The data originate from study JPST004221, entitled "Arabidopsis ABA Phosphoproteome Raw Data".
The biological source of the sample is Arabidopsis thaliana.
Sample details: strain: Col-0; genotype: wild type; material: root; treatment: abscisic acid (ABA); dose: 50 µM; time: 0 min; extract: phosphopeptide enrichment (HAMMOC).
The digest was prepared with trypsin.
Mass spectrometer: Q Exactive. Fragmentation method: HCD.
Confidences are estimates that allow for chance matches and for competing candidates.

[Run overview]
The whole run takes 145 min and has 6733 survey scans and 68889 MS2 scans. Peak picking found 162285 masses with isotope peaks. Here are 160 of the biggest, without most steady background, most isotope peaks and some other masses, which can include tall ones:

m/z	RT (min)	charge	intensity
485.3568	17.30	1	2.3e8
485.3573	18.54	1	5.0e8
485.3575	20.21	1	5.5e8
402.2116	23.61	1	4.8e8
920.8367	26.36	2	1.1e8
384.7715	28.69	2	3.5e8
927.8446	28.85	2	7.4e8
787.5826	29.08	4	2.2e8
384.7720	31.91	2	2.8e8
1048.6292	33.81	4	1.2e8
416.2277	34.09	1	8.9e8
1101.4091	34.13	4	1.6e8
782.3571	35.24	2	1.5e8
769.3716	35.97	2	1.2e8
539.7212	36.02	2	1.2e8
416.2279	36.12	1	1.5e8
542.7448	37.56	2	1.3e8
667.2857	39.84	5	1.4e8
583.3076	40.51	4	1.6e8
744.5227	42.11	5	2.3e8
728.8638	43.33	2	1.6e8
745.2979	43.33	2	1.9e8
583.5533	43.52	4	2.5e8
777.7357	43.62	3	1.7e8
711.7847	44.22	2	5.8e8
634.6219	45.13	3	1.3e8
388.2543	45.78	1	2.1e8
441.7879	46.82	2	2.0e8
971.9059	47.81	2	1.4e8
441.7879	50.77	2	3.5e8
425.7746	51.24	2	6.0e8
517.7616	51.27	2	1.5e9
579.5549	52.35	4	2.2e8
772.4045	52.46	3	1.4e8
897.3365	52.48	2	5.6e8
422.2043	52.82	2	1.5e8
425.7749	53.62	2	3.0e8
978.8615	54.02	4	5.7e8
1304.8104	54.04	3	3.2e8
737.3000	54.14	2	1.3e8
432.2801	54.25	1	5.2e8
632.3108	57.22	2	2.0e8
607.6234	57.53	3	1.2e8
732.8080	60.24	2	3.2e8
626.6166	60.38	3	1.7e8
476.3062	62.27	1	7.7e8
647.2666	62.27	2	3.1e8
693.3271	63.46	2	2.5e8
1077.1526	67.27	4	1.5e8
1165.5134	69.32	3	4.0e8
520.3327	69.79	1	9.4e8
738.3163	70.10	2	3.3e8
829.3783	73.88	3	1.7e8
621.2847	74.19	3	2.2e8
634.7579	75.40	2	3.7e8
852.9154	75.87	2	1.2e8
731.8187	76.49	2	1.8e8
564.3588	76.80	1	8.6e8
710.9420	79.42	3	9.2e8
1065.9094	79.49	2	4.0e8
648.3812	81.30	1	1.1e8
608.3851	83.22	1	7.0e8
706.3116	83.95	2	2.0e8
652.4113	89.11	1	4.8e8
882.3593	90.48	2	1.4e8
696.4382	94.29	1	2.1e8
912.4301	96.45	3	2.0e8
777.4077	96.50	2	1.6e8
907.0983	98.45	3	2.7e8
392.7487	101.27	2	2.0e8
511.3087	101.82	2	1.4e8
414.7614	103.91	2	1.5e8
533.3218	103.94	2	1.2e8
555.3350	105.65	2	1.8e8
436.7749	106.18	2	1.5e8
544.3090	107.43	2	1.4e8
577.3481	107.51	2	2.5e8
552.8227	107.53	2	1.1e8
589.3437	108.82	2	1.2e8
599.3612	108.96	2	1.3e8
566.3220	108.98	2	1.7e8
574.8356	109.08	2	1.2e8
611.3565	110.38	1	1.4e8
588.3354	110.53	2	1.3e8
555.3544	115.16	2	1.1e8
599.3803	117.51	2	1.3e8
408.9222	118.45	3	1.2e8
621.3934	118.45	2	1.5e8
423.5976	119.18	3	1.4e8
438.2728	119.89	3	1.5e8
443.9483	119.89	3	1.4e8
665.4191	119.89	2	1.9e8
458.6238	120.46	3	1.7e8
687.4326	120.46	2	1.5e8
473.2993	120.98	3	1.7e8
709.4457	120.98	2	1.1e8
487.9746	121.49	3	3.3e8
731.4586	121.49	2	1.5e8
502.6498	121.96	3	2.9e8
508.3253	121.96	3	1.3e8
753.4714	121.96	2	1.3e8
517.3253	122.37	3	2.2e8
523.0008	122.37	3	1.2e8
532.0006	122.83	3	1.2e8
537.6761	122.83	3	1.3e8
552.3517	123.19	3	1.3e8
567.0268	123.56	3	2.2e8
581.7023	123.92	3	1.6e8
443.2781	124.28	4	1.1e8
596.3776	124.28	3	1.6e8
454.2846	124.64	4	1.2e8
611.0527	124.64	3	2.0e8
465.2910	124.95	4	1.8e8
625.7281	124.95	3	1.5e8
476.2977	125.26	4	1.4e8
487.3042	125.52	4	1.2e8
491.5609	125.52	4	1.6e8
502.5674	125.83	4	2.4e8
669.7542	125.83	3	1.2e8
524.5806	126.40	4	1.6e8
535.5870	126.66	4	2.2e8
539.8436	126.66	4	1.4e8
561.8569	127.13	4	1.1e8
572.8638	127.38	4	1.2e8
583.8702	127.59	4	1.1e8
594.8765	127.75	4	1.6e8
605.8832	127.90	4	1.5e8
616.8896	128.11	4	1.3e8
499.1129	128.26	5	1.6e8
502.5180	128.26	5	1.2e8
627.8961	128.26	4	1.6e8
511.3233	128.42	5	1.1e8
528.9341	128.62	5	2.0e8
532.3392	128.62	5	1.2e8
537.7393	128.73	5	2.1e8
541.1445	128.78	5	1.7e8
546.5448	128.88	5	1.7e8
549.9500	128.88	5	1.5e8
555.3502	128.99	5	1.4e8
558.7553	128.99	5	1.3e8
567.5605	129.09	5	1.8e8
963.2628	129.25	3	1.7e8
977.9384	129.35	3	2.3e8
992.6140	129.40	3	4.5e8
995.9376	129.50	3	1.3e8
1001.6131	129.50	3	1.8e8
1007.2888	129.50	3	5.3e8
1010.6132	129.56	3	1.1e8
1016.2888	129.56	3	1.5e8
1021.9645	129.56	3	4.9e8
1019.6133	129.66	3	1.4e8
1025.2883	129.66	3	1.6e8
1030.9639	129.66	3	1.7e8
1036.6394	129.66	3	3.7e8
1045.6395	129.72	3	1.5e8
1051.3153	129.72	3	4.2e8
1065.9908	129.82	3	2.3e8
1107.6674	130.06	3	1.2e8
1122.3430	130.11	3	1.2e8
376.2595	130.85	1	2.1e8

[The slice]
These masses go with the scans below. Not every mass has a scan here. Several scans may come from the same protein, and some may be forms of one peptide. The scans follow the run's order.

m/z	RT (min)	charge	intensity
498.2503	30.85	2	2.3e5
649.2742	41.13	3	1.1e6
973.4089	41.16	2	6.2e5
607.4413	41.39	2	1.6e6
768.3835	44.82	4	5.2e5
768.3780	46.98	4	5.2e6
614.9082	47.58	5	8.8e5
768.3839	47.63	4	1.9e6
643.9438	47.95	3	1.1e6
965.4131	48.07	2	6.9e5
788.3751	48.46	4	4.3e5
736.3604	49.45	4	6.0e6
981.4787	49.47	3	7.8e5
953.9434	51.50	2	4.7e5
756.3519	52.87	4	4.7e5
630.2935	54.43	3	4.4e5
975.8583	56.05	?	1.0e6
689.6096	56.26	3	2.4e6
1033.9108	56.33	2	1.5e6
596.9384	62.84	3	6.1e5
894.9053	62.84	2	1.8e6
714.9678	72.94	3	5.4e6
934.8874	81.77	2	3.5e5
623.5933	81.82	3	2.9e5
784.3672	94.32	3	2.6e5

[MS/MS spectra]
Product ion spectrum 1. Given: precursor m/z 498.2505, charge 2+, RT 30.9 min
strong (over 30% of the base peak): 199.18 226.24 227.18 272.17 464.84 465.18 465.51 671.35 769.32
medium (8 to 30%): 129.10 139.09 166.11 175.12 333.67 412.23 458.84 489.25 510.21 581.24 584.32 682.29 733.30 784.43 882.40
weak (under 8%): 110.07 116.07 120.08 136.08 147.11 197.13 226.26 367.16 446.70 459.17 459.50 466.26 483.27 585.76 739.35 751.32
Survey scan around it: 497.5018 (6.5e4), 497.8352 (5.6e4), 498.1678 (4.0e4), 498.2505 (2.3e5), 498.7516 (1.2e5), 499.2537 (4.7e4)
Peaks accounted for: [(175.12, "y1"), (199.18, "a2"), (227.18, "b2"), (272.17, "y2"), (412.23, "y4-H3PO4"), (483.27, "y5-H3PO4"), (489.25, "p-H2O²⁺"), (510.21, "y4"), (581.24, "y5"), (584.32, "y6-H3PO4"), (671.35, "y7-H3PO4"), (682.29, "y6"), (751.32, "y7-H2O"), (769.32, "y7"), (784.43, "y8-H3PO4"), (882.40, "y8")]
Peptide call: ILSTAAS(ph)PR - secure
Protein: hypothetical protein (At1g56080, A0A654EKM8)

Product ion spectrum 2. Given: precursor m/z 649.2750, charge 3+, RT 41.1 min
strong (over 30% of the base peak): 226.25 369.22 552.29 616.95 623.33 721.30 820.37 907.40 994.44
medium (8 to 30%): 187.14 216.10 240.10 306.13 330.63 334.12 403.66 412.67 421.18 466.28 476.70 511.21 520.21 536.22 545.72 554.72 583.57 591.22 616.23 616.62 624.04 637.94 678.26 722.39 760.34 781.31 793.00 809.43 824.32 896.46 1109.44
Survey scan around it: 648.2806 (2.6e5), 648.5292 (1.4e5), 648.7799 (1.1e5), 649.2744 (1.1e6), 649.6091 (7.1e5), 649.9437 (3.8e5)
Peaks accounted for: [(216.10, "SQ internal"), (306.13, "a2"), (334.12, "b2"), (369.22, "y3"), (536.22, "y4"), (552.29, "y5-H3PO4"), (591.22, "b5-H2O"), (616.62, "p-H3PO4³⁺"), (623.33, "y6-H3PO4"), (678.26, "b6-H2O"), (721.30, "y6"), (722.39, "y7-H3PO4"), (809.43, "y8-H3PO4"), (820.37, "y7"), (824.32, "b7"), (896.46, "y9-H3PO4"), (907.40, "y8"), (994.44, "y9")]
Peptide call: M(ox)WSSTSQQSSVANS(ph)PPR - secure
Protein: hypothetical protein (At1g56080, A0A654EKM8)

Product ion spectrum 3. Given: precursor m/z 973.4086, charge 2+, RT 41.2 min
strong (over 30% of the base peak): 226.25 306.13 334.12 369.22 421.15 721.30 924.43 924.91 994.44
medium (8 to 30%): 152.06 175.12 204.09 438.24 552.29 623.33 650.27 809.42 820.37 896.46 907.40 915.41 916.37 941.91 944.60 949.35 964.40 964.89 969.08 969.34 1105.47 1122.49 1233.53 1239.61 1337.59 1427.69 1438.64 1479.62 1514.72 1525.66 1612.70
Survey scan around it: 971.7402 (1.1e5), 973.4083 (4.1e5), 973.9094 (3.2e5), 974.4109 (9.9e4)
Same neutral mass as scan 2, in a different charge state and at about the same time. Recurring here: scan 2's b2, y3, y6, y7, y8 and y9.
Peaks accounted for: [(175.12, "y1"), (306.13, "a2"), (334.12, "b2"), (369.22, "y3"), (421.15, "b3"), (438.24, "y4-H3PO4"), (552.29, "y5-H3PO4"), (623.33, "y6-H3PO4"), (650.27, "y5"), (721.30, "y6"), (809.42, "y8-H3PO4"), (820.37, "y7"), (896.46, "y9-H3PO4"), (907.40, "y8"), (924.43, "p-H3PO4²⁺"), (964.40, "p-H2O²⁺"), (964.89, "p-NH3²⁺"), (994.44, "y9"), (1105.47, "y10-NH3"), (1122.49, "y10"), (1233.53, "y11-NH3"), (1239.61, "y12-H3PO4"), (1337.59, "y12"), (1427.69, "y14-H3PO4"), (1438.64, "y13"), (1479.62, "b14-H3PO4"), (1514.72, "y15-H3PO4"), (1525.66, "y14"), (1612.70, "y15")]
Peptide call: M(ox)WSSTSQQSSVANS(ph)PPR - secure
Protein: hypothetical protein (At1g56080, A0A654EKM8)

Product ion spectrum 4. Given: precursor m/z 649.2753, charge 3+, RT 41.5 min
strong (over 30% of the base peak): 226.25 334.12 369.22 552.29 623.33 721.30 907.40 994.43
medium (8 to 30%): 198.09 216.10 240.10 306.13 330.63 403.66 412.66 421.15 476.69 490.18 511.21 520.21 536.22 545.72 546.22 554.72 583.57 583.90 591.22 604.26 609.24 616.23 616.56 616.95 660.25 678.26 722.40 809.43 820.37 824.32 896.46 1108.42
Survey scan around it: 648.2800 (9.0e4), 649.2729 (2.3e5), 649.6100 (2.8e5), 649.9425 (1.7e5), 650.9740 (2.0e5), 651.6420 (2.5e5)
The same precursor as scan 2 and at about the same time. Recurring here: scan 2's b2, b7, y3, y4, y6, y7, y8 and y9.
Peaks accounted for: [(198.09, "SQ-H2O internal"), (216.10, "SQ internal"), (306.13, "a2"), (334.12, "b2"), (369.22, "y3"), (490.18, "b4-H2O"), (536.22, "y4"), (552.29, "y5-H3PO4"), (591.22, "b5-H2O"), (609.24, "b5"), (623.33, "y6-H3PO4"), (678.26, "b6-H2O"), (721.30, "y6"), (722.40, "y7-H3PO4"), (809.43, "y8-H3PO4"), (820.37, "y7"), (824.32, "b7"), (896.46, "y9-H3PO4"), (907.40, "y8"), (994.43, "y9")]
Peptide call: M(ox)WSSTSQQSSVANS(ph)PPR - secure
Protein: hypothetical protein (At1g56080, A0A654EKM8)

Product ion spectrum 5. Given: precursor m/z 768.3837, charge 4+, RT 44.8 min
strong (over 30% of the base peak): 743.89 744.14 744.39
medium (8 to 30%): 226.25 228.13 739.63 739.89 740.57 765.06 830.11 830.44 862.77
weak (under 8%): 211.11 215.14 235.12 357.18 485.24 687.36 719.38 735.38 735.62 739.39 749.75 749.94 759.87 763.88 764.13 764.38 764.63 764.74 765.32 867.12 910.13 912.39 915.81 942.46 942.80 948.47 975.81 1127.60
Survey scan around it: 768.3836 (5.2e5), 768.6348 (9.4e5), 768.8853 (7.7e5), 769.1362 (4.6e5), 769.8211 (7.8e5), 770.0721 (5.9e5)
Peaks accounted for: [(211.11, "b2-NH3"), (228.13, "b2"), (357.18, "b3"), (485.24, "b4"), (743.89, "p-H3PO4⁴⁺"), (744.14, "p-H3PO4⁴⁺ 13C"), (744.39, "p-H3PO4⁴⁺ 13C2"), (763.88, "p-H2O⁴⁺"), (764.13, "p-NH3⁴⁺"), (764.38, "p-NH3⁴⁺ 13C"), (764.63, "p-NH3⁴⁺ 13C2"), (862.77, "y23³⁺"), (948.47, "y25³⁺"), (1127.60, "y21-H3PO4²⁺")]
Peptide call: VQEQPHVEQESAFSTRPS(ph)PARPVSAKK - outside chance; alternatively VQEQPHVEQESAFSTRPSPARPVS(ph)AKK - outside chance; alternatively VQEQPHVEQES(ph)AFSTRPSPARPVSAKK - outside chance; alternatively VQEQPHVEQESAFS(ph)TRPSPARPVSAKK - outside chance
Protein: 65-kDa microtubule-associated protein 1 (MAP65-1, Q9FLP0), if the peptide is right

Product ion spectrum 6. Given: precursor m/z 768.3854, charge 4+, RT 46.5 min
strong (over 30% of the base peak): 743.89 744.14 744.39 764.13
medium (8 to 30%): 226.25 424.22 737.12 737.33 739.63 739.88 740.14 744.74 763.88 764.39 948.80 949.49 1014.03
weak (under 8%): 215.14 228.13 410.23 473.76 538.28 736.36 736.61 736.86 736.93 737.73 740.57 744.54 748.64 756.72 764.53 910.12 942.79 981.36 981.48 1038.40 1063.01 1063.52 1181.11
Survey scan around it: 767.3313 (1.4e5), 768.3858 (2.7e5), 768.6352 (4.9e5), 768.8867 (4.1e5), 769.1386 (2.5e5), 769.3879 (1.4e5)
Peaks accounted for: [(424.22, "b7²⁺"), (473.76, "b8²⁺"), (538.28, "b9²⁺"), (736.36, "y26⁴⁺"), (736.61, "y26⁴⁺ 13C"), (736.86, "b13-H3PO4²⁺"), (743.89, "p-H3PO4⁴⁺"), (744.14, "p-H3PO4⁴⁺ 13C"), (744.39, "p-H3PO4⁴⁺ 13C2"), (763.88, "p-H2O⁴⁺"), (764.13, "p-NH3⁴⁺"), (949.49, "y18-H3PO4²⁺"), (981.48, "y26³⁺"), (1014.03, "y19-H3PO4²⁺"), (1063.01, "y19²⁺")]
Peptide call: KVQEQPHVEQES(ph)AFSTRPSPARPVSAK - outside chance; alternatively KVQEQPHVEQESAFSTRPS(ph)PARPVSAK - outside chance; alternatively KVQEQPHVEQESAFSTRPSPARPVS(ph)AK - outside chance; alternatively KVQEQPHVEQESAFS(ph)TRPSPARPVSAK - outside chance
Protein: 65-kDa microtubule-associated protein 1 (MAP65-1, Q9FLP0), if the peptide is right

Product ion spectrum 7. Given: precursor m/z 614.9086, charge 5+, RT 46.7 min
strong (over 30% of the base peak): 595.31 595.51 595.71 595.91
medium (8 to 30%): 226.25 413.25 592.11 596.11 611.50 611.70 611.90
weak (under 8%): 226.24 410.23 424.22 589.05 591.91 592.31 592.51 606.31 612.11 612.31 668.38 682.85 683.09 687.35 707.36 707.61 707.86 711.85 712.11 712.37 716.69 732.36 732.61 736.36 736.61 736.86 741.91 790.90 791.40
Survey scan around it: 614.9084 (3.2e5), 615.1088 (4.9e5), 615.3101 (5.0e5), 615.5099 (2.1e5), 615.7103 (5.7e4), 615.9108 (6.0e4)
Peaks accounted for: [(413.25, "y8²⁺"), (424.22, "b7²⁺"), (595.31, "p-H3PO4⁵⁺"), (595.51, "p-H3PO4⁵⁺ 13C"), (595.71, "p-H3PO4⁵⁺ 13C2"), (595.91, "p-H3PO4⁵⁺ 13C3"), (611.50, "p-NH3⁵⁺"), (611.70, "p-NH3⁵⁺ 13C"), (611.90, "p-NH3⁵⁺ 13C2"), (612.11, "p-NH3⁵⁺ 13C3"), (668.38, "y13-H3PO4²⁺"), (736.86, "b13-H2O²⁺"), (741.91, "y14-H3PO4²⁺"), (790.90, "y14²⁺"), (791.40, "y14²⁺ 13C")]
Peptide call: KVQEQPHVEQESAFSTRPS(ph)PARPVSAK - outside chance; alternatively KVQEQPHVEQESAFS(ph)TRPSPARPVSAK - outside chance; alternatively KVQEQPHVEQESAFST(ph)RPSPARPVSAK - outside chance
Protein: 65-kDa microtubule-associated protein 1 (MAP65-1, Q9FLP0), if the peptide is right

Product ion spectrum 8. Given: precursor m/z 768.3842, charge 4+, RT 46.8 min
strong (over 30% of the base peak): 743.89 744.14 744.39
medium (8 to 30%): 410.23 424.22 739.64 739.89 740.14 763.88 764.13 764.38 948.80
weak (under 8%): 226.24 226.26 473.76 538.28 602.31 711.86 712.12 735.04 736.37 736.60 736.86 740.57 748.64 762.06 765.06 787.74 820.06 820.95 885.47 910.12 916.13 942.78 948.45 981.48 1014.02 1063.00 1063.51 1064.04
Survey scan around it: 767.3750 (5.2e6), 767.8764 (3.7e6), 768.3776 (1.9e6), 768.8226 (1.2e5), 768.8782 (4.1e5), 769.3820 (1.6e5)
Peaks accounted for: [(424.22, "b7²⁺"), (473.76, "b8²⁺"), (538.28, "b9²⁺"), (602.31, "b10²⁺"), (736.86, "b13-H2O²⁺"), (743.89, "p-H3PO4⁴⁺"), (744.14, "p-H3PO4⁴⁺ 13C"), (744.39, "p-H3PO4⁴⁺ 13C2"), (763.88, "p-H2O⁴⁺"), (764.13, "p-NH3⁴⁺"), (764.38, "p-NH3⁴⁺ 13C"), (820.06, "y22³⁺"), (820.95, "y16-H3PO4²⁺"), (885.47, "y17-H3PO4²⁺"), (948.45, "y25³⁺"), (981.48, "y26³⁺"), (1014.02, "y19-H3PO4²⁺"), (1063.00, "y19²⁺")]
Peptide call: KVQEQPHVEQESAFSTRPS(ph)PARPVSAK - outside chance; alternatively KVQEQPHVEQESAFSTRPSPARPVS(ph)AK - outside chance; alternatively KVQEQPHVEQES(ph)AFSTRPSPARPVSAK - outside chance; alternatively KVQEQPHVEQESAFS(ph)TRPSPARPVSAK - outside chance
Protein: 65-kDa microtubule-associated protein 1 (MAP65-1, Q9FLP0)

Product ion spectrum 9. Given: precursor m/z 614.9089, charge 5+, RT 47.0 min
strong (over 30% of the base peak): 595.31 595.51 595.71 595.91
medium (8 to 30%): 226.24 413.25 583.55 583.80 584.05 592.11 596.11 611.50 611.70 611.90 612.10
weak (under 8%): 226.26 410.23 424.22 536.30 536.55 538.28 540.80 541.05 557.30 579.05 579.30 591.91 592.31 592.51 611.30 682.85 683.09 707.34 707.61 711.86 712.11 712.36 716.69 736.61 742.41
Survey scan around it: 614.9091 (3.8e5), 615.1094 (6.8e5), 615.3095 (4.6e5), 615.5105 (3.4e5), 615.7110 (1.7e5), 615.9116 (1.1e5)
Peaks accounted for: [(413.25, "y8²⁺"), (424.22, "b7²⁺"), (538.28, "b9²⁺"), (595.31, "p-H3PO4⁵⁺"), (595.51, "p-H3PO4⁵⁺ 13C"), (595.71, "p-H3PO4⁵⁺ 13C2"), (595.91, "p-H3PO4⁵⁺ 13C3"), (611.30, "p-H2O⁵⁺"), (611.50, "p-NH3⁵⁺"), (611.70, "p-NH3⁵⁺ 13C"), (611.90, "p-NH3⁵⁺ 13C2"), (612.10, "p-NH3⁵⁺ 13C3")]
Peptide call: KVQEQPHVEQESAFSTRPS(ph)PARPVSAK - outside chance; alternatively KVQEQPHVEQES(ph)AFSTRPSPARPVSAK - outside chance; alternatively KVQEQPHVEQESAFS(ph)TRPSPARPVSAK - outside chance
Protein: 65-kDa microtubule-associated protein 1 (MAP65-1, Q9FLP0), if the peptide is right

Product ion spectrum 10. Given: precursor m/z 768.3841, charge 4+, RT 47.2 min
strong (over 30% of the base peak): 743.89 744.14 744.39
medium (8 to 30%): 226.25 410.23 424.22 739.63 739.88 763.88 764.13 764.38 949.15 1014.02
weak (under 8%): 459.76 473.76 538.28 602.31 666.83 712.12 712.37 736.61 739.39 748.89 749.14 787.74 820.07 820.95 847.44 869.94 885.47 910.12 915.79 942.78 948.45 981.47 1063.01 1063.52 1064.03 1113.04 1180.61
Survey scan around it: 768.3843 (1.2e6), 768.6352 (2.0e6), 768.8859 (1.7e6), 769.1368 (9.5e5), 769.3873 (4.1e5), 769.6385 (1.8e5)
Peaks accounted for: [(424.22, "b7²⁺"), (473.76, "b8²⁺"), (538.28, "b9²⁺"), (602.31, "b10²⁺"), (666.83, "b11²⁺"), (743.89, "p-H3PO4⁴⁺"), (744.14, "p-H3PO4⁴⁺ 13C"), (744.39, "p-H3PO4⁴⁺ 13C2"), (763.88, "p-H2O⁴⁺"), (764.13, "p-NH3⁴⁺"), (764.38, "p-NH3⁴⁺ 13C"), (820.07, "y22³⁺"), (820.95, "y16-H3PO4²⁺"), (847.44, "b7"), (869.94, "y16²⁺"), (885.47, "y17-H3PO4²⁺"), (948.45, "y25³⁺"), (981.47, "y26³⁺"), (1014.02, "y19-H3PO4²⁺"), (1063.01, "y19²⁺"), (1063.52, "y19²⁺ 13C"), (1180.61, "y22-H3PO4²⁺")]
Peptide call: KVQEQPHVEQESAFSTRPS(ph)PARPVSAK - outside chance; alternatively KVQEQPHVEQESAFSTRPSPARPVS(ph)AK - outside chance; alternatively KVQEQPHVEQESAFS(ph)TRPSPARPVSAK - outside chance; alternatively KVQEQPHVEQES(ph)AFSTRPSPARPVSAK - outside chance
Protein: 65-kDa microtubule-associated protein 1 (MAP65-1, Q9FLP0)

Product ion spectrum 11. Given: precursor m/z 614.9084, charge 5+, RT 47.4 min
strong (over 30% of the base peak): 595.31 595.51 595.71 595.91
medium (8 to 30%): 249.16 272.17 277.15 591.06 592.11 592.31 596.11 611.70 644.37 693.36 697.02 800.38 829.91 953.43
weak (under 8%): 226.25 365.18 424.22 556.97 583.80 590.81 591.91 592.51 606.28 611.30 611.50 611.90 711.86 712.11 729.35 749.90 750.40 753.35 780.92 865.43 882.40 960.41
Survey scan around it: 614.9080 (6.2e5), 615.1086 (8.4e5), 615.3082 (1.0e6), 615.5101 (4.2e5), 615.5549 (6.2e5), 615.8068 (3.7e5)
Peaks accounted for: [(424.22, "b7²⁺"), (595.31, "p-H3PO4⁵⁺"), (595.51, "p-H3PO4⁵⁺ 13C"), (595.71, "p-H3PO4⁵⁺ 13C2"), (595.91, "p-H3PO4⁵⁺ 13C3"), (611.30, "p-H2O⁵⁺"), (611.50, "p-NH3⁵⁺"), (611.70, "p-NH3⁵⁺ 13C"), (611.90, "p-NH3⁵⁺ 13C2"), (693.36, "b6-NH3")]
Peptide call: KVQEQPHVEQESAFSTRPS(ph)PARPVSAK - outside chance; alternatively KVQEQPHVEQESAFSTRPSPARPVS(ph)AK - outside chance; alternatively KVQEQPHVEQES(ph)AFSTRPSPARPVSAK - outside chance; alternatively KVQEQPHVEQESAFS(ph)TRPSPARPVSAK - outside chance
Protein: 65-kDa microtubule-associated protein 1 (MAP65-1, Q9FLP0), if the peptide is right

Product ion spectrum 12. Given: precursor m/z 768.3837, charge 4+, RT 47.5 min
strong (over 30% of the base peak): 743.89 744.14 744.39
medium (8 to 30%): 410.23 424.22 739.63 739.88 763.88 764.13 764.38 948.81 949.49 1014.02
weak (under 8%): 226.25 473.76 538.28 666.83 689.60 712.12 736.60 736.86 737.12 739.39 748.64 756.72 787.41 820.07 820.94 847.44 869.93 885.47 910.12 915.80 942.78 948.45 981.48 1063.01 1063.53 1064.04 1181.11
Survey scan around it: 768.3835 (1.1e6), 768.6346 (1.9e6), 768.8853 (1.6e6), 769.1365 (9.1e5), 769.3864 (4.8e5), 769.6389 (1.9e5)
Peaks accounted for: [(424.22, "b7²⁺"), (473.76, "b8²⁺"), (538.28, "b9²⁺"), (666.83, "b11²⁺"), (736.86, "b13-H2O²⁺"), (743.89, "p-H3PO4⁴⁺"), (744.14, "p-H3PO4⁴⁺ 13C"), (744.39, "p-H3PO4⁴⁺ 13C2"), (763.88, "p-H2O⁴⁺"), (764.13, "p-NH3⁴⁺"), (764.38, "p-NH3⁴⁺ 13C"), (820.07, "y22³⁺"), (820.94, "y16-H3PO4²⁺"), (847.44, "b7"), (869.93, "y16²⁺"), (885.47, "y17-H3PO4²⁺"), (948.45, "y25³⁺"), (949.49, "y18-H3PO4²⁺"), (981.48, "y26³⁺"), (1014.02, "y19-H3PO4²⁺"), (1063.01, "y19²⁺")]
Peptide call: KVQEQPHVEQESAFSTRPSPARPVS(ph)AK - outside chance; alternatively KVQEQPHVEQESAFSTRPS(ph)PARPVSAK - outside chance; alternatively KVQEQPHVEQES(ph)AFSTRPSPARPVSAK - outside chance; alternatively KVQEQPHVEQESAFS(ph)TRPSPARPVSAK - outside chance
Protein: 65-kDa microtubule-associated protein 1 (MAP65-1, Q9FLP0)

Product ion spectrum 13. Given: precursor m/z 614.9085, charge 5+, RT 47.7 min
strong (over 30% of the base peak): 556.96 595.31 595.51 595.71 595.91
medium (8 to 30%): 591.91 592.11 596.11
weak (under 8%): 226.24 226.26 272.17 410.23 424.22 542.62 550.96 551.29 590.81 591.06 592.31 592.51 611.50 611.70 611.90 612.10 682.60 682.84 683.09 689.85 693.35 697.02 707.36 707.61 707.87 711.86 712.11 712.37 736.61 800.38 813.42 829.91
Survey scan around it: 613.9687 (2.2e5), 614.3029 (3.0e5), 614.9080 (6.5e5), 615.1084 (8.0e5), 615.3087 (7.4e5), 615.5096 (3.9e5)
Peaks accounted for: [(424.22, "b7²⁺"), (595.31, "p-H3PO4⁵⁺"), (595.51, "p-H3PO4⁵⁺ 13C"), (595.71, "p-H3PO4⁵⁺ 13C2"), (595.91, "p-H3PO4⁵⁺ 13C3"), (611.50, "p-NH3⁵⁺"), (611.70, "p-NH3⁵⁺ 13C"), (611.90, "p-NH3⁵⁺ 13C2"), (612.10, "p-NH3⁵⁺ 13C3"), (693.35, "b6-NH3")]
Peptide call: KVQEQPHVEQESAFSTRPSPARPVS(ph)AK - outside chance; alternatively KVQEQPHVEQESAFSTRPS(ph)PARPVSAK - outside chance; alternatively KVQEQPHVEQESAFS(ph)TRPSPARPVSAK - outside chance; alternatively KVQEQPHVEQES(ph)AFSTRPSPARPVSAK - outside chance
Protein: 65-kDa microtubule-associated protein 1 (MAP65-1, Q9FLP0), if the peptide is right

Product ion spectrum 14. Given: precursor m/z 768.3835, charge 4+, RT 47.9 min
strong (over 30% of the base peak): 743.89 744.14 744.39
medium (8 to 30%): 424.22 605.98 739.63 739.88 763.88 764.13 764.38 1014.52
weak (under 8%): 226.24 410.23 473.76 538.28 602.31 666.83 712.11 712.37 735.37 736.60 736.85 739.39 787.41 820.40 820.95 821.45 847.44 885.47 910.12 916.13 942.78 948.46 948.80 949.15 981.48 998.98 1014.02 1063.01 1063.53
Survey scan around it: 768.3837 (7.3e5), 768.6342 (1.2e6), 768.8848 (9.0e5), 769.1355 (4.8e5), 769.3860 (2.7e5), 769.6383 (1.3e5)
Peaks accounted for: [(424.22, "b7²⁺"), (473.76, "b8²⁺"), (538.28, "b9²⁺"), (602.31, "b10²⁺"), (666.83, "b11²⁺"), (736.85, "b13-H2O²⁺"), (743.89, "p-H3PO4⁴⁺"), (744.14, "p-H3PO4⁴⁺ 13C"), (744.39, "p-H3PO4⁴⁺ 13C2"), (763.88, "p-H2O⁴⁺"), (764.13, "p-NH3⁴⁺"), (764.38, "p-NH3⁴⁺ 13C"), (820.95, "y16-H3PO4²⁺"), (821.45, "y16-H3PO4²⁺ 13C"), (847.44, "b7"), (885.47, "y17-H3PO4²⁺"), (948.46, "y25³⁺"), (981.48, "y26³⁺"), (1014.02, "y19-H3PO4²⁺"), (1014.52, "y19-H3PO4²⁺ 13C"), (1063.01, "y19²⁺")]
Peptide call: KVQEQPHVEQESAFSTRPS(ph)PARPVSAK - outside chance; alternatively KVQEQPHVEQESAFSTRPSPARPVS(ph)AK - outside chance; alternatively KVQEQPHVEQES(ph)AFSTRPSPARPVSAK - outside chance; alternatively KVQEQPHVEQESAFS(ph)TRPSPARPVSAK - outside chance
Protein: 65-kDa microtubule-associated protein 1 (MAP65-1, Q9FLP0)

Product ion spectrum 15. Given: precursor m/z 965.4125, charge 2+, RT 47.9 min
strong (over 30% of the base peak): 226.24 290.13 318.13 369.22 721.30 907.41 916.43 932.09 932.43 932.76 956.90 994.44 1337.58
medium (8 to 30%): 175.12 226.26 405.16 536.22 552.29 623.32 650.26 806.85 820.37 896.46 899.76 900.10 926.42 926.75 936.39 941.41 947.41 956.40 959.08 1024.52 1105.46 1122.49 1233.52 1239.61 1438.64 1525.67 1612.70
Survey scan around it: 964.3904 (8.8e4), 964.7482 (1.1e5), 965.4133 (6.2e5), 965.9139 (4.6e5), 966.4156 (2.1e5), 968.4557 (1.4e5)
Relative to scan 3, this peptide measures about 15.99 Da lighter. Recurring here: scan 3's y7, y8, y9, y10, y12, y13, y14 and y15. Shifted by that mass: that scan's b2 to 318.13, b3 to 405.16.
Peaks accounted for: [(175.12, "y1"), (290.13, "a2"), (318.13, "b2"), (369.22, "y3"), (405.16, "b3"), (536.22, "y4"), (552.29, "y5-H3PO4"), (623.32, "y6-H3PO4"), (650.26, "y5"), (721.30, "y6"), (806.85, "y15²⁺"), (820.37, "y7"), (896.46, "y9-H3PO4"), (907.41, "y8"), (916.43, "p-H3PO4²⁺"), (936.39, "b8"), (956.40, "p-H2O²⁺"), (956.90, "p-NH3²⁺"), (994.44, "y9"), (1024.52, "y10-H3PO4"), (1105.46, "y10-NH3"), (1122.49, "y10"), (1233.52, "y11-NH3"), (1239.61, "y12-H3PO4"), (1337.58, "y12"), (1438.64, "y13"), (1525.67, "y14"), (1612.70, "y15")]
Peptide call: MWSSTSQQSSVANS(ph)PPR - secure
Protein: hypothetical protein (At1g56080, A0A654EKM8)

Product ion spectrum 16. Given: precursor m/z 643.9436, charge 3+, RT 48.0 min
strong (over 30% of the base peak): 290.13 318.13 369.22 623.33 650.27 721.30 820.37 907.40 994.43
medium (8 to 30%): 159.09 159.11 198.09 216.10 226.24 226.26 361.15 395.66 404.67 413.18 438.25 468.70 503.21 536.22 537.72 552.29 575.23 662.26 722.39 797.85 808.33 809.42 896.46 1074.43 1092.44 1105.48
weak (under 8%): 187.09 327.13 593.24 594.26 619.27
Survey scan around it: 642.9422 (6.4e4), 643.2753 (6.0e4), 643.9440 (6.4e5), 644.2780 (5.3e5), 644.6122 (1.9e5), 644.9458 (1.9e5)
The same neutral mass as scan 15, at another charge and at about the same time. Shared peaks include that scan's b2, y3, y4, y5, y6, y7, y8 and y9.
Peaks accounted for: [(159.09, "imm. W"), (198.09, "SQ-H2O internal"), (216.10, "SQ internal"), (290.13, "a2"), (318.13, "b2"), (361.15, "y6²⁺"), (369.22, "y3"), (438.25, "y4-H3PO4"), (536.22, "y4"), (552.29, "y5-H3PO4"), (575.23, "b5-H2O"), (593.24, "b5"), (623.33, "y6-H3PO4"), (650.27, "y5"), (662.26, "b6-H2O"), (721.30, "y6"), (722.39, "y7-H3PO4"), (797.85, "y15-H2O²⁺"), (808.33, "b7"), (809.42, "y8-H3PO4"), (820.37, "y7"), (896.46, "y9-H3PO4"), (907.40, "y8"), (994.43, "y9"), (1092.44, "b10-H2O"), (1105.48, "y10-NH3")]
Peptide call: MWSSTSQQSSVANS(ph)PPR - secure
Protein: hypothetical protein (At1g56080, A0A654EKM8)

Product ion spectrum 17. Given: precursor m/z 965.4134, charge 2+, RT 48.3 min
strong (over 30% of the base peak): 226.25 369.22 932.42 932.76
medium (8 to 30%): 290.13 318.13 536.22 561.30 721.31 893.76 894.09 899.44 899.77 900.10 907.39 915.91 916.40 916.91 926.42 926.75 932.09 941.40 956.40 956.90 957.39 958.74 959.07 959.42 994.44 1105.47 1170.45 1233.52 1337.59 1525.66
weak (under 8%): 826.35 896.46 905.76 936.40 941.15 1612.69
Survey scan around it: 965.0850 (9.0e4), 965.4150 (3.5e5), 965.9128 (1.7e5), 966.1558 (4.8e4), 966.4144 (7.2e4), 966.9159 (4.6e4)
The same precursor as scan 15 and at about the same time. The peaks in common include scan 15's y3, y4, y6, y8, y9, y12, y14 and y15.
Peaks accounted for: [(290.13, "a2"), (318.13, "b2"), (369.22, "y3"), (536.22, "y4"), (721.31, "y6"), (896.46, "y9-H3PO4"), (907.39, "y8"), (936.40, "b8"), (956.40, "p-H2O²⁺"), (956.90, "p-NH3²⁺"), (994.44, "y9"), (1105.47, "y10-NH3"), (1233.52, "y11-NH3"), (1337.59, "y12"), (1525.66, "y14"), (1612.69, "y15")]
Peptide call: MWSSTSQQSSVANS(ph)PPR - secure
Protein: hypothetical protein (At1g56080, A0A654EKM8)

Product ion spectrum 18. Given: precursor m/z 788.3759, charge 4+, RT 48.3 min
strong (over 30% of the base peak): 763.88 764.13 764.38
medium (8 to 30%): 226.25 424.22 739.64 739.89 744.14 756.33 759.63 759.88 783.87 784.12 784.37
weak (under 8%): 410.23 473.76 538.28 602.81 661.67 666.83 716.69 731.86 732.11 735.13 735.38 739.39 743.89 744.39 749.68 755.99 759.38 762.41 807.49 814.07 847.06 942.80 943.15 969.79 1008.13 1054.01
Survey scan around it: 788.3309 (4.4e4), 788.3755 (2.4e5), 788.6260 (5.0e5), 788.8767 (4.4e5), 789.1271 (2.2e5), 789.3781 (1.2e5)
Peaks accounted for: [(424.22, "b7²⁺"), (473.76, "b8²⁺"), (538.28, "b9²⁺"), (666.83, "b11²⁺"), (763.88, "p-H3PO4⁴⁺"), (764.13, "p-H3PO4⁴⁺ 13C"), (764.38, "p-H3PO4⁴⁺ 13C2"), (783.87, "p-H2O⁴⁺"), (784.12, "p-NH3⁴⁺"), (784.37, "p-NH3⁴⁺ 13C"), (807.49, "y8-H3PO4"), (1008.13, "y26³⁺"), (1054.01, "y19-H3PO4²⁺")]
Peptide call: KVQEQPHVEQESAFSTRPS(ph)PARPVS(ph)AK - outside chance; alternatively KVQEQPHVEQES(ph)AFSTRPSPARPVS(ph)AK - outside chance; alternatively KVQEQPHVEQESAFS(ph)TRPSPARPVS(ph)AK - outside chance
Protein: 65-kDa microtubule-associated protein 1 (MAP65-1, Q9FLP0), if the peptide is right

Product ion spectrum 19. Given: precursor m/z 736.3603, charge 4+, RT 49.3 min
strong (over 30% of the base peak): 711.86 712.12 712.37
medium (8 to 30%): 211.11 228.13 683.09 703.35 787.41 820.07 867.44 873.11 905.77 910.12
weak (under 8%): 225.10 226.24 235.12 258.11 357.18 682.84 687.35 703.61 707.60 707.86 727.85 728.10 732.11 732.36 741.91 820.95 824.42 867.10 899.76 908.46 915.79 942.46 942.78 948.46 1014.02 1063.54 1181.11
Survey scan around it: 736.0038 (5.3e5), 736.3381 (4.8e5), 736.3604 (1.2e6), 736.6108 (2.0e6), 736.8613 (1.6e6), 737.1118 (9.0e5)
Peaks accounted for: [(211.11, "b2-NH3"), (228.13, "b2"), (357.18, "b3"), (711.86, "p-H3PO4⁴⁺"), (712.12, "p-H3PO4⁴⁺ 13C"), (712.37, "p-H3PO4⁴⁺ 13C2"), (732.11, "p-NH3⁴⁺"), (732.36, "p-NH3⁴⁺ 13C"), (741.91, "y14-H3PO4²⁺"), (820.07, "y22³⁺"), (820.95, "y16-H3PO4²⁺"), (905.77, "y24³⁺"), (948.46, "y25³⁺"), (1014.02, "y19-H3PO4²⁺")]
Peptide call: VQEQPHVEQESAFSTRPSPARPVS(ph)AK - outside chance; alternatively VQEQPHVEQESAFSTRPS(ph)PARPVSAK - outside chance; alternatively VQEQPHVEQESAFS(ph)TRPSPARPVSAK - outside chance; alternatively VQEQPHVEQES(ph)AFSTRPSPARPVSAK - outside chance
Protein: 65-kDa microtubule-associated protein 1 (MAP65-1, Q9FLP0)

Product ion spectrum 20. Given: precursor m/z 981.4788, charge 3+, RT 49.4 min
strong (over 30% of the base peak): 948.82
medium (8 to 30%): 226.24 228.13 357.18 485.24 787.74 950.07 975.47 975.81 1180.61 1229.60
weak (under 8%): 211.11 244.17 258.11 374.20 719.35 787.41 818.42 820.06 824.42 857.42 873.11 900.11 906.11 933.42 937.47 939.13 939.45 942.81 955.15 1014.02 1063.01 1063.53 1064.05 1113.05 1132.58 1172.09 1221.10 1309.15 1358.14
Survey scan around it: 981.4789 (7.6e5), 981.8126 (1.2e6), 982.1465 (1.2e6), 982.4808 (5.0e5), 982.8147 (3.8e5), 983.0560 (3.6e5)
Peaks accounted for: [(211.11, "b2-NH3"), (228.13, "b2"), (258.11, "QE internal"), (357.18, "b3"), (485.24, "b4"), (719.35, "b6"), (818.42, "b7"), (948.82, "p-H3PO4³⁺"), (975.47, "p-H2O³⁺"), (975.81, "p-NH3³⁺"), (1014.02, "y19-H3PO4²⁺"), (1063.01, "y19²⁺"), (1180.61, "y22-H3PO4²⁺"), (1221.10, "b22-H3PO4²⁺"), (1229.60, "y22²⁺"), (1309.15, "y24-H3PO4²⁺"), (1358.14, "y24²⁺")]
Peptide call: VQEQPHVEQESAFSTRPS(ph)PARPVSAK - outside chance; alternatively VQEQPHVEQESAFSTRPSPARPVS(ph)AK - outside chance; alternatively VQEQPHVEQESAFS(ph)TRPSPARPVSAK - outside chance; alternatively VQEQPHVEQES(ph)AFSTRPSPARPVSAK - outside chance
Protein: 65-kDa microtubule-associated protein 1 (MAP65-1, Q9FLP0), if the peptide is right

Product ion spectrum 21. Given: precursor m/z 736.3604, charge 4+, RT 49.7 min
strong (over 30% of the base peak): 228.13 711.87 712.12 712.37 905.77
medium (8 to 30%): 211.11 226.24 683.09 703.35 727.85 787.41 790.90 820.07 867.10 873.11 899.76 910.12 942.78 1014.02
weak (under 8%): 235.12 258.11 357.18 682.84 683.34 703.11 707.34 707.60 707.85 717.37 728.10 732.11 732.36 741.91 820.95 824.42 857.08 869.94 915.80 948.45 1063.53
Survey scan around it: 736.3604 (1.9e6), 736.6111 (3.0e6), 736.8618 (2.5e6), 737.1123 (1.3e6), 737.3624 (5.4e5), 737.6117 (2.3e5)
Peaks accounted for: [(211.11, "b2-NH3"), (228.13, "b2"), (357.18, "b3"), (711.87, "p-H3PO4⁴⁺"), (712.12, "p-H3PO4⁴⁺ 13C"), (712.37, "p-H3PO4⁴⁺ 13C2"), (717.37, "y13²⁺"), (732.11, "p-NH3⁴⁺"), (732.36, "p-NH3⁴⁺ 13C"), (741.91, "y14-H3PO4²⁺"), (790.90, "y14²⁺"), (820.07, "y22³⁺"), (820.95, "y16-H3PO4²⁺"), (869.94, "y16²⁺"), (905.77, "y24³⁺"), (948.45, "y25³⁺"), (1014.02, "y19-H3PO4²⁺")]
Peptide call: VQEQPHVEQESAFSTRPSPARPVS(ph)AK - outside chance; alternatively VQEQPHVEQESAFSTRPS(ph)PARPVSAK - outside chance; alternatively VQEQPHVEQESAFS(ph)TRPSPARPVSAK - outside chance; alternatively VQEQPHVEQESAFST(ph)RPSPARPVSAK - outside chance
Protein: 65-kDa microtubule-associated protein 1 (MAP65-1, Q9FLP0)

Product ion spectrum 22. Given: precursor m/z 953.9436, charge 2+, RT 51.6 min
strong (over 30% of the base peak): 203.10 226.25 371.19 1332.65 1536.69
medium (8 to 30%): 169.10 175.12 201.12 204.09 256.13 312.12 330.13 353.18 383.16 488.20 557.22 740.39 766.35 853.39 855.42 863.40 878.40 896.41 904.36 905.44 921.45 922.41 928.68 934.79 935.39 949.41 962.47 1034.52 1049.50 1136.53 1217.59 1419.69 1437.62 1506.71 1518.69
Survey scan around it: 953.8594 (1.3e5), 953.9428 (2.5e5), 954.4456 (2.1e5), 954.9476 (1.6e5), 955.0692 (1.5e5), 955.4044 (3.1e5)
Peaks accounted for: [(169.10, "PA internal"), (203.10, "y2"), (256.13, "y3-H2O"), (312.12, "b3-H2O"), (330.13, "b3"), (353.18, "y4-H2O"), (371.19, "y4"), (383.16, "b4-H2O"), (488.20, "b5"), (557.22, "b6-H2O"), (896.41, "b19²⁺"), (921.45, "y9"), (1049.50, "y11"), (1136.53, "y12"), (1217.59, "y13-H2O"), (1332.65, "y14"), (1419.69, "y15"), (1437.62, "b15"), (1506.71, "y16"), (1518.69, "b16-H2O"), (1536.69, "b16")]
Peptide call: EEAASSPVSGAADHQVPASP - secure
Protein: 65-kDa microtubule-associated protein 1 (MAP65-1, Q9FLP0)

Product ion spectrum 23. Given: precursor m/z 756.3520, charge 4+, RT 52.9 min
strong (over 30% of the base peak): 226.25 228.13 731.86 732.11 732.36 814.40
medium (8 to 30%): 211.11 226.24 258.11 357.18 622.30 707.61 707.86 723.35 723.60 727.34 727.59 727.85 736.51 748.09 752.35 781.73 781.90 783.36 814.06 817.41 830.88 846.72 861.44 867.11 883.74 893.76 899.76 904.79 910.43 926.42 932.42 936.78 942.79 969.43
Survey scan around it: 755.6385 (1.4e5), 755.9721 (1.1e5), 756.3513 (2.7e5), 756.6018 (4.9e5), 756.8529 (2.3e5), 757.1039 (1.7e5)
Peaks accounted for: [(211.11, "b2-NH3"), (228.13, "b2"), (357.18, "b3"), (731.86, "p-H3PO4⁴⁺"), (732.11, "p-H3PO4⁴⁺ 13C"), (732.36, "p-H3PO4⁴⁺ 13C2"), (781.90, "y14-H3PO4²⁺"), (817.41, "y15-H3PO4²⁺"), (830.88, "y14²⁺"), (846.72, "y22³⁺"), (932.42, "y24³⁺")]
Peptide call: VQEQPHVEQESAFSTRPS(ph)PARPVS(ph)AK - outside chance; alternatively VQEQPHVEQESAFS(ph)TRPSPARPVS(ph)AK - outside chance; alternatively VQEQPHVEQESAFS(ph)TRPS(ph)PARPVSAK - outside chance
Protein: 65-kDa microtubule-associated protein 1 (MAP65-1, Q9FLP0), if the peptide is right

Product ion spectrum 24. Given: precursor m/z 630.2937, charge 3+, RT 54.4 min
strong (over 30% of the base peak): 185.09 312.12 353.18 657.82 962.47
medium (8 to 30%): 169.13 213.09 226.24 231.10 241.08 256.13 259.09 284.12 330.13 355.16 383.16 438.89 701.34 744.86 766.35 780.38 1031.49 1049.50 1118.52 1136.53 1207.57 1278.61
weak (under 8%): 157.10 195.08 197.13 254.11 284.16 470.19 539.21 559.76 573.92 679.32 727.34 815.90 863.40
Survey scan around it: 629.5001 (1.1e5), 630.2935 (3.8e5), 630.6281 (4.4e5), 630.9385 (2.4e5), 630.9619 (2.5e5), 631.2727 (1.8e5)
Peaks accounted for: none
Peptide call: unidentified

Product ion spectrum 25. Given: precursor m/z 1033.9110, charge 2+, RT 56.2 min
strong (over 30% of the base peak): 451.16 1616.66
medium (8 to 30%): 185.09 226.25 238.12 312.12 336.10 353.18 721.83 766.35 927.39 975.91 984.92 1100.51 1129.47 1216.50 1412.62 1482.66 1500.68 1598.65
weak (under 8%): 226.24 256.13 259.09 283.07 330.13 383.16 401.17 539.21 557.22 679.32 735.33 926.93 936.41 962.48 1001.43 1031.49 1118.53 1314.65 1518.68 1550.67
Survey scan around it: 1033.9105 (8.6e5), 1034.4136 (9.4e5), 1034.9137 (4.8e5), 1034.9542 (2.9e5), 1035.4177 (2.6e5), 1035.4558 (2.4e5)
Peaks accounted for: [(185.09, "y2-H3PO4"), (256.13, "y3-H3PO4"), (259.09, "b2"), (283.07, "y2"), (312.12, "b3-H2O"), (330.13, "b3"), (336.10, "y3-H2O"), (353.18, "y4-H3PO4"), (383.16, "b4-H2O"), (401.17, "b4"), (451.16, "y4"), (557.22, "b6-H3PO4"), (927.39, "b19-H3PO4²⁺"), (984.92, "p-H3PO4²⁺"), (1031.49, "y11-H3PO4"), (1118.53, "y12-H3PO4"), (1129.47, "y11"), (1216.50, "y12"), (1314.65, "y14-H3PO4"), (1412.62, "y14"), (1518.68, "b16-H3PO4"), (1598.65, "b16-H2O"), (1616.66, "b16")]
Peptide call: EEAASS(ph)PVSGAADHQVPAS(ph)P - favoured; alternatively EEAAS(ph)SPVSGAADHQVPAS(ph)P - outside chance
Protein: 65-kDa microtubule-associated protein 1 (MAP65-1, Q9FLP0)

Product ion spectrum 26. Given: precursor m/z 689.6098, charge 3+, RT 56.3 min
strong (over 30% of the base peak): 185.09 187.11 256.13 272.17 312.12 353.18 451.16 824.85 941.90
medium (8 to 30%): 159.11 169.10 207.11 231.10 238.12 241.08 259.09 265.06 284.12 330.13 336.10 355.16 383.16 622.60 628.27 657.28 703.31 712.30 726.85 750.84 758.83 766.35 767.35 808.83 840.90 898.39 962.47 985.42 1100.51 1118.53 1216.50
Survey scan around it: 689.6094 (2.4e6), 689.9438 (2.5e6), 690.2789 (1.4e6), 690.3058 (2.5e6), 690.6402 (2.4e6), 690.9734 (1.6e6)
Peaks accounted for: [(159.11, "VS-CO internal"), (169.10, "PA internal"), (185.09, "y2-H3PO4"), (187.11, "VS internal"), (231.10, "a2"), (241.08, "b2-H2O"), (256.13, "y3-H3PO4"), (259.09, "b2"), (265.06, "y2-H2O"), (312.12, "b3-H2O"), (330.13, "b3"), (336.10, "y3-H2O"), (353.18, "y4-H3PO4"), (383.16, "b4-H2O"), (451.16, "y4"), (808.83, "b16²⁺"), (1118.53, "y12-H3PO4"), (1216.50, "y12")]
Peptide call: EEAASS(ph)PVSGAADHQVPAS(ph)P - favoured; alternatively EEAAS(ph)SPVSGAADHQVPAS(ph)P - outside chance
Protein: 65-kDa microtubule-associated protein 1 (MAP65-1, Q9FLP0)

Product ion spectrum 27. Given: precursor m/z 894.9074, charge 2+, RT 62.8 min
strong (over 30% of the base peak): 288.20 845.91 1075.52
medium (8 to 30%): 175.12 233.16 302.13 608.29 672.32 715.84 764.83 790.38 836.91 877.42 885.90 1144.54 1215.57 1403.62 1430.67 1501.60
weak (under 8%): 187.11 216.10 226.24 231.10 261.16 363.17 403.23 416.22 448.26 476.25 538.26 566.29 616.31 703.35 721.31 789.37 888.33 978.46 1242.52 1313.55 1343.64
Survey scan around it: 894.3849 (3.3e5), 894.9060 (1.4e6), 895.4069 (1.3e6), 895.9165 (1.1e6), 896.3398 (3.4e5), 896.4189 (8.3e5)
Peaks accounted for: [(175.12, "y1"), (216.10, "SGA internal"), (233.16, "a2"), (261.16, "b2"), (288.20, "y2"), (363.17, "FSGA internal"), (403.23, "y3"), (448.26, "a5"), (476.25, "b5"), (538.26, "y9²⁺"), (566.29, "y4"), (608.29, "y11-H3PO4²⁺"), (616.31, "b7-H3PO4"), (672.32, "y13-H3PO4²⁺"), (703.35, "y5"), (715.84, "y14-H3PO4²⁺"), (721.31, "y13²⁺"), (764.83, "y14²⁺"), (789.37, "y15-H3PO4²⁺"), (790.38, "y6"), (845.91, "p-H3PO4²⁺"), (877.42, "y7"), (885.90, "p-H2O²⁺"), (978.46, "y8"), (1075.52, "y9"), (1144.54, "y10-H3PO4"), (1215.57, "y11-H3PO4"), (1242.52, "y10"), (1313.55, "y11"), (1343.64, "y13-H3PO4"), (1403.62, "b14-H3PO4"), (1430.67, "y14-H3PO4"), (1501.60, "b14")]
Peptide call: LFSGAAS(ph)PTSSHYDIR - probable
Protein: hypothetical protein (At1g56080, A0A654EKM8)

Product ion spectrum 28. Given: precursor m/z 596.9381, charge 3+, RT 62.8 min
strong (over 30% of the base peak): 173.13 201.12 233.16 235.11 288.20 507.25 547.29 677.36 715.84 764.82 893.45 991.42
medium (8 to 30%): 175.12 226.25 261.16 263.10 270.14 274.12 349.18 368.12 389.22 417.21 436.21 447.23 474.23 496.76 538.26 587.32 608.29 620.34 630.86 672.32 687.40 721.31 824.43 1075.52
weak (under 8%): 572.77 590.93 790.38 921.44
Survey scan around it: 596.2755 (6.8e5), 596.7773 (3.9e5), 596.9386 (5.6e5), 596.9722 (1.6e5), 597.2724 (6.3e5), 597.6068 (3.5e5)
Same neutral mass as scan 27, in a different charge state and at about the same time. Recurring here: scan 27's b2, y1, y2, y6, y9, y9²⁺, y13²⁺ and y14²⁺.
Peaks accounted for: [(175.12, "y1"), (233.16, "a2"), (261.16, "b2"), (288.20, "y2"), (538.26, "y9²⁺"), (547.29, "b6"), (572.77, "y10-H3PO4²⁺"), (590.93, "p-H2O³⁺"), (608.29, "y11-H3PO4²⁺"), (672.32, "y13-H3PO4²⁺"), (715.84, "y14-H3PO4²⁺"), (721.31, "y13²⁺"), (764.82, "y14²⁺"), (790.38, "y6"), (1075.52, "y9")]
Peptide call: LFSGAAS(ph)PTSSHYDIR - secure
Protein: hypothetical protein (At1g56080, A0A654EKM8)

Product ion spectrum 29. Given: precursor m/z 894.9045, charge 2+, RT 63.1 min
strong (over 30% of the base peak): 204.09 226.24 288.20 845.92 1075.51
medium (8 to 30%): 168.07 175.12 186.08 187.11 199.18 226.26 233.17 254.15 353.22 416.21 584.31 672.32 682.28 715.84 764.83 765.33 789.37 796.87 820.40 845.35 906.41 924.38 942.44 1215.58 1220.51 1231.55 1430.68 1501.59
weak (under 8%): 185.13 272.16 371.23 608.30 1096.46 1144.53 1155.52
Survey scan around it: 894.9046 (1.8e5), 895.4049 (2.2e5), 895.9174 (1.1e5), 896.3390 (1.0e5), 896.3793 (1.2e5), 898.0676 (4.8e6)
The same neutral mass as scan 28, at another charge and at about the same time. Shared peaks include scan 28's y1, y2, y9 and y14²⁺.
Peaks accounted for: [(175.12, "y1"), (233.17, "a2"), (288.20, "y2"), (608.30, "y11-H3PO4²⁺"), (672.32, "y13-H3PO4²⁺"), (715.84, "y14-H3PO4²⁺"), (764.83, "y14²⁺"), (765.33, "y14²⁺ 13C"), (789.37, "y15-H3PO4²⁺"), (1075.51, "y9"), (1144.53, "y10-H3PO4"), (1215.58, "y11-H3PO4"), (1501.59, "b14")]
Peptide call: LFSGAAS(ph)PTSSHYDIR - secure
Protein: hypothetical protein (At1g56080, A0A654EKM8)

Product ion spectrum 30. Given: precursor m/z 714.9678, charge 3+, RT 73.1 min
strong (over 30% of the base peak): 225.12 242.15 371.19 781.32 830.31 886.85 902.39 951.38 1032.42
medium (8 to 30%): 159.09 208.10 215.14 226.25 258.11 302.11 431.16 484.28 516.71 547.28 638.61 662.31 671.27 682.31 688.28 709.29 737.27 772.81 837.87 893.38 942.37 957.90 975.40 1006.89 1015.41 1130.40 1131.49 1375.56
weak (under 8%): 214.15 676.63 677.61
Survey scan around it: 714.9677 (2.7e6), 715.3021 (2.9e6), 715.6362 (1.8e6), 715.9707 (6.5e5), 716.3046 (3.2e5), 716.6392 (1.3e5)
Peaks accounted for: [(159.09, "imm. W"), (214.15, "a2"), (225.12, "b2-NH3"), (242.15, "b2"), (258.11, "QE internal"), (302.11, "WD internal"), (371.19, "b3"), (431.16, "WDE internal"), (484.28, "b4"), (516.71, "y9-H3PO4²⁺"), (547.28, "y4"), (662.31, "y5"), (682.31, "p-H3PO4³⁺"), (688.28, "y12-H3PO4²⁺"), (709.29, "p-NH3³⁺"), (737.27, "y12²⁺"), (781.32, "y13-H3PO4²⁺"), (830.31, "y13²⁺"), (837.87, "y14-H3PO4²⁺"), (886.85, "y14²⁺"), (902.39, "y15-H3PO4²⁺"), (942.37, "y15-H2O²⁺"), (951.38, "y15²⁺"), (975.40, "y8-H3PO4"), (1006.89, "y16-NH3²⁺"), (1015.41, "y16²⁺"), (1032.42, "y9-H3PO4"), (1130.40, "y9"), (1131.49, "y10-H3PO4"), (1375.56, "y12-H3PO4")]
Peptide call: LQEIWDEVGES(ph)DDERDK - secure
Protein: 65-kDa microtubule-associated protein 1 (MAP65-1, Q9FLP0)

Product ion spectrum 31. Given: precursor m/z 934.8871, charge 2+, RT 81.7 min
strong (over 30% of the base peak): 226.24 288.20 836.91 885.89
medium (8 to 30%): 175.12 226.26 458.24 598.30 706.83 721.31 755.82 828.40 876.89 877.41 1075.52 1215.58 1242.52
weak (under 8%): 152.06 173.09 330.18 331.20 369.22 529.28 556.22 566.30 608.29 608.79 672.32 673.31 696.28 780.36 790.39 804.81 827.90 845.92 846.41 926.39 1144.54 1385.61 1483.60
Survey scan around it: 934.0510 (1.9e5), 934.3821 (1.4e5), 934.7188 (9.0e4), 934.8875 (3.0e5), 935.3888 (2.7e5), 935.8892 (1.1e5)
Compared with scan 27, the neutral mass is about 79.96 Da heavier. Shared peaks include scan 27's y1, y2, y4, y6, y7, y9, y10 and y13²⁺. Shifted by that mass, divided by the ion's charge: scan 27's b5 to 556.22, y14²⁺ to 804.81.
Peaks accounted for: [(175.12, "y1"), (288.20, "y2"), (330.18, "b3-H3PO4"), (458.24, "b5-H3PO4"), (529.28, "b6-H3PO4"), (556.22, "b5"), (566.30, "y4"), (608.29, "y11-H3PO4²⁺"), (608.79, "y11-H3PO4²⁺ 13C"), (672.32, "y13-H3PO4²⁺"), (696.28, "b7-H3PO4"), (721.31, "y13²⁺"), (755.82, "y14-H3PO4²⁺"), (790.39, "y6"), (804.81, "y14²⁺"), (877.41, "y7"), (885.89, "p-H3PO4²⁺"), (1075.52, "y9"), (1144.54, "y10-H3PO4"), (1215.58, "y11-H3PO4"), (1242.52, "y10"), (1483.60, "b14-H3PO4")]
Peptide call: LFS(ph)GAAS(ph)PTSSHYDIR - secure
Protein: hypothetical protein (At1g56080, A0A654EKM8)

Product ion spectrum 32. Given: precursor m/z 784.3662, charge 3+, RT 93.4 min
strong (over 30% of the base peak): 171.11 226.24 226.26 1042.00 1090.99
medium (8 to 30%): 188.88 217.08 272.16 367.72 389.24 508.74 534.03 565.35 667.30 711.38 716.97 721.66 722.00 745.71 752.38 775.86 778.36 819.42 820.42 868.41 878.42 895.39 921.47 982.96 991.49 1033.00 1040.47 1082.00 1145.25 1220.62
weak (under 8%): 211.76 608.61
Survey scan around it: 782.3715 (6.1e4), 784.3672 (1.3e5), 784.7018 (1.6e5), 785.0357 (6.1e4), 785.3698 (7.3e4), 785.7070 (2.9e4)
Peaks accounted for: [(171.11, "b2"), (217.08, "TD internal"), (272.16, "b3"), (389.24, "y3"), (778.36, "p-H2O³⁺"), (820.42, "y7"), (921.47, "y8"), (982.96, "y17²⁺"), (991.49, "y18-H3PO4²⁺"), (1040.47, "y18²⁺"), (1042.00, "y19-H3PO4²⁺"), (1082.00, "y19-H2O²⁺"), (1090.99, "y19²⁺"), (1220.62, "y11")]
Peptide call: AVTDTES(ph)PHLGEITC(cam)GTLLEK - probable
Protein: 65-kDa microtubule-associated protein 1 (MAP65-1, Q9FLP0)

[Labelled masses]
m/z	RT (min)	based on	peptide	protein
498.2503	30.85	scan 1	ILSTAAS(ph)PR	hypothetical protein (A0A654EKM8)
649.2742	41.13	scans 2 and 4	M(ox)WSSTSQQSSVANS(ph)PPR	hypothetical protein (A0A654EKM8)
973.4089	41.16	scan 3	M(ox)WSSTSQQSSVANS(ph)PPR	hypothetical protein (A0A654EKM8)
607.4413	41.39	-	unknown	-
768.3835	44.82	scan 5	VQEQPHVEQESAFSTRPS(ph)PARPVSAKK (only a guess)	MAP65-1, if the peptide is right
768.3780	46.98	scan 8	KVQEQPHVEQESAFSTRPS(ph)PARPVSAK (site uncertain)	MAP65-1
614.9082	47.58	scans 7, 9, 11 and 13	KVQEQPHVEQESAFSTRPS(ph)PARPVSAK (only a guess)	MAP65-1, if the peptide is right
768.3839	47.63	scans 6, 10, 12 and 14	KVQEQPHVEQESAFSTRPS(ph)PARPVSAK (site uncertain)	MAP65-1
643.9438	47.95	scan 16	MWSSTSQQSSVANS(ph)PPR	hypothetical protein (A0A654EKM8)
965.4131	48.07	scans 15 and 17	MWSSTSQQSSVANS(ph)PPR	hypothetical protein (A0A654EKM8)
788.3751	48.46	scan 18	KVQEQPHVEQESAFSTRPS(ph)PARPVS(ph)AK (only a guess)	MAP65-1, if the peptide is right
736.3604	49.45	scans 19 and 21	VQEQPHVEQESAFSTRPSPARPVS(ph)AK (site uncertain)	MAP65-1
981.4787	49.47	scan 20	VQEQPHVEQESAFSTRPS(ph)PARPVSAK (only a guess)	MAP65-1, if the peptide is right
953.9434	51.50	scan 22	EEAASSPVSGAADHQVPASP	MAP65-1
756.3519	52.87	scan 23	VQEQPHVEQESAFSTRPS(ph)PARPVS(ph)AK (only a guess)	MAP65-1, if the peptide is right
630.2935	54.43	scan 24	unknown	-
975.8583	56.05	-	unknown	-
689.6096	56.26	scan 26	EEAASS(ph)PVSGAADHQVPAS(ph)P (site uncertain)	MAP65-1
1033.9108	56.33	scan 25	EEAASS(ph)PVSGAADHQVPAS(ph)P (site uncertain)	MAP65-1
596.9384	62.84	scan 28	LFSGAAS(ph)PTSSHYDIR	hypothetical protein (A0A654EKM8)
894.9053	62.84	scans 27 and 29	LFSGAAS(ph)PTSSHYDIR	hypothetical protein (A0A654EKM8)
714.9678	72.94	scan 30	LQEIWDEVGES(ph)DDERDK	MAP65-1
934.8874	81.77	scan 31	LFS(ph)GAAS(ph)PTSSHYDIR	hypothetical protein (A0A654EKM8)
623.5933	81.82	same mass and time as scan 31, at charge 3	LFS(ph)GAAS(ph)PTSSHYDIR	hypothetical protein (A0A654EKM8)
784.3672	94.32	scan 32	AVTDTES(ph)PHLGEITC(cam)GTLLEK	MAP65-1

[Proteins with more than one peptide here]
- Scans 1, 2, 3, 4, 15, 16, 17, 27, 28, 29 and 31: 3 peptides of hypothetical protein (At1g56080, A0A654EKM8). These scans cover residues 184-192 and 202-234 of its 310 residues.
- Scans 8, 10, 12, 14, 19, 21, 22, 25, 26, 30 and 32: 5 peptides of 65-kDa microtubule-associated protein 1 (MAP65-1, Q9FLP0). These scans cover residues 2-39, 485-511 and 568-587 of its 587 residues. Scans 5, 6, 7, 9, 11, 13, 18, 20 and 23 may belong here too.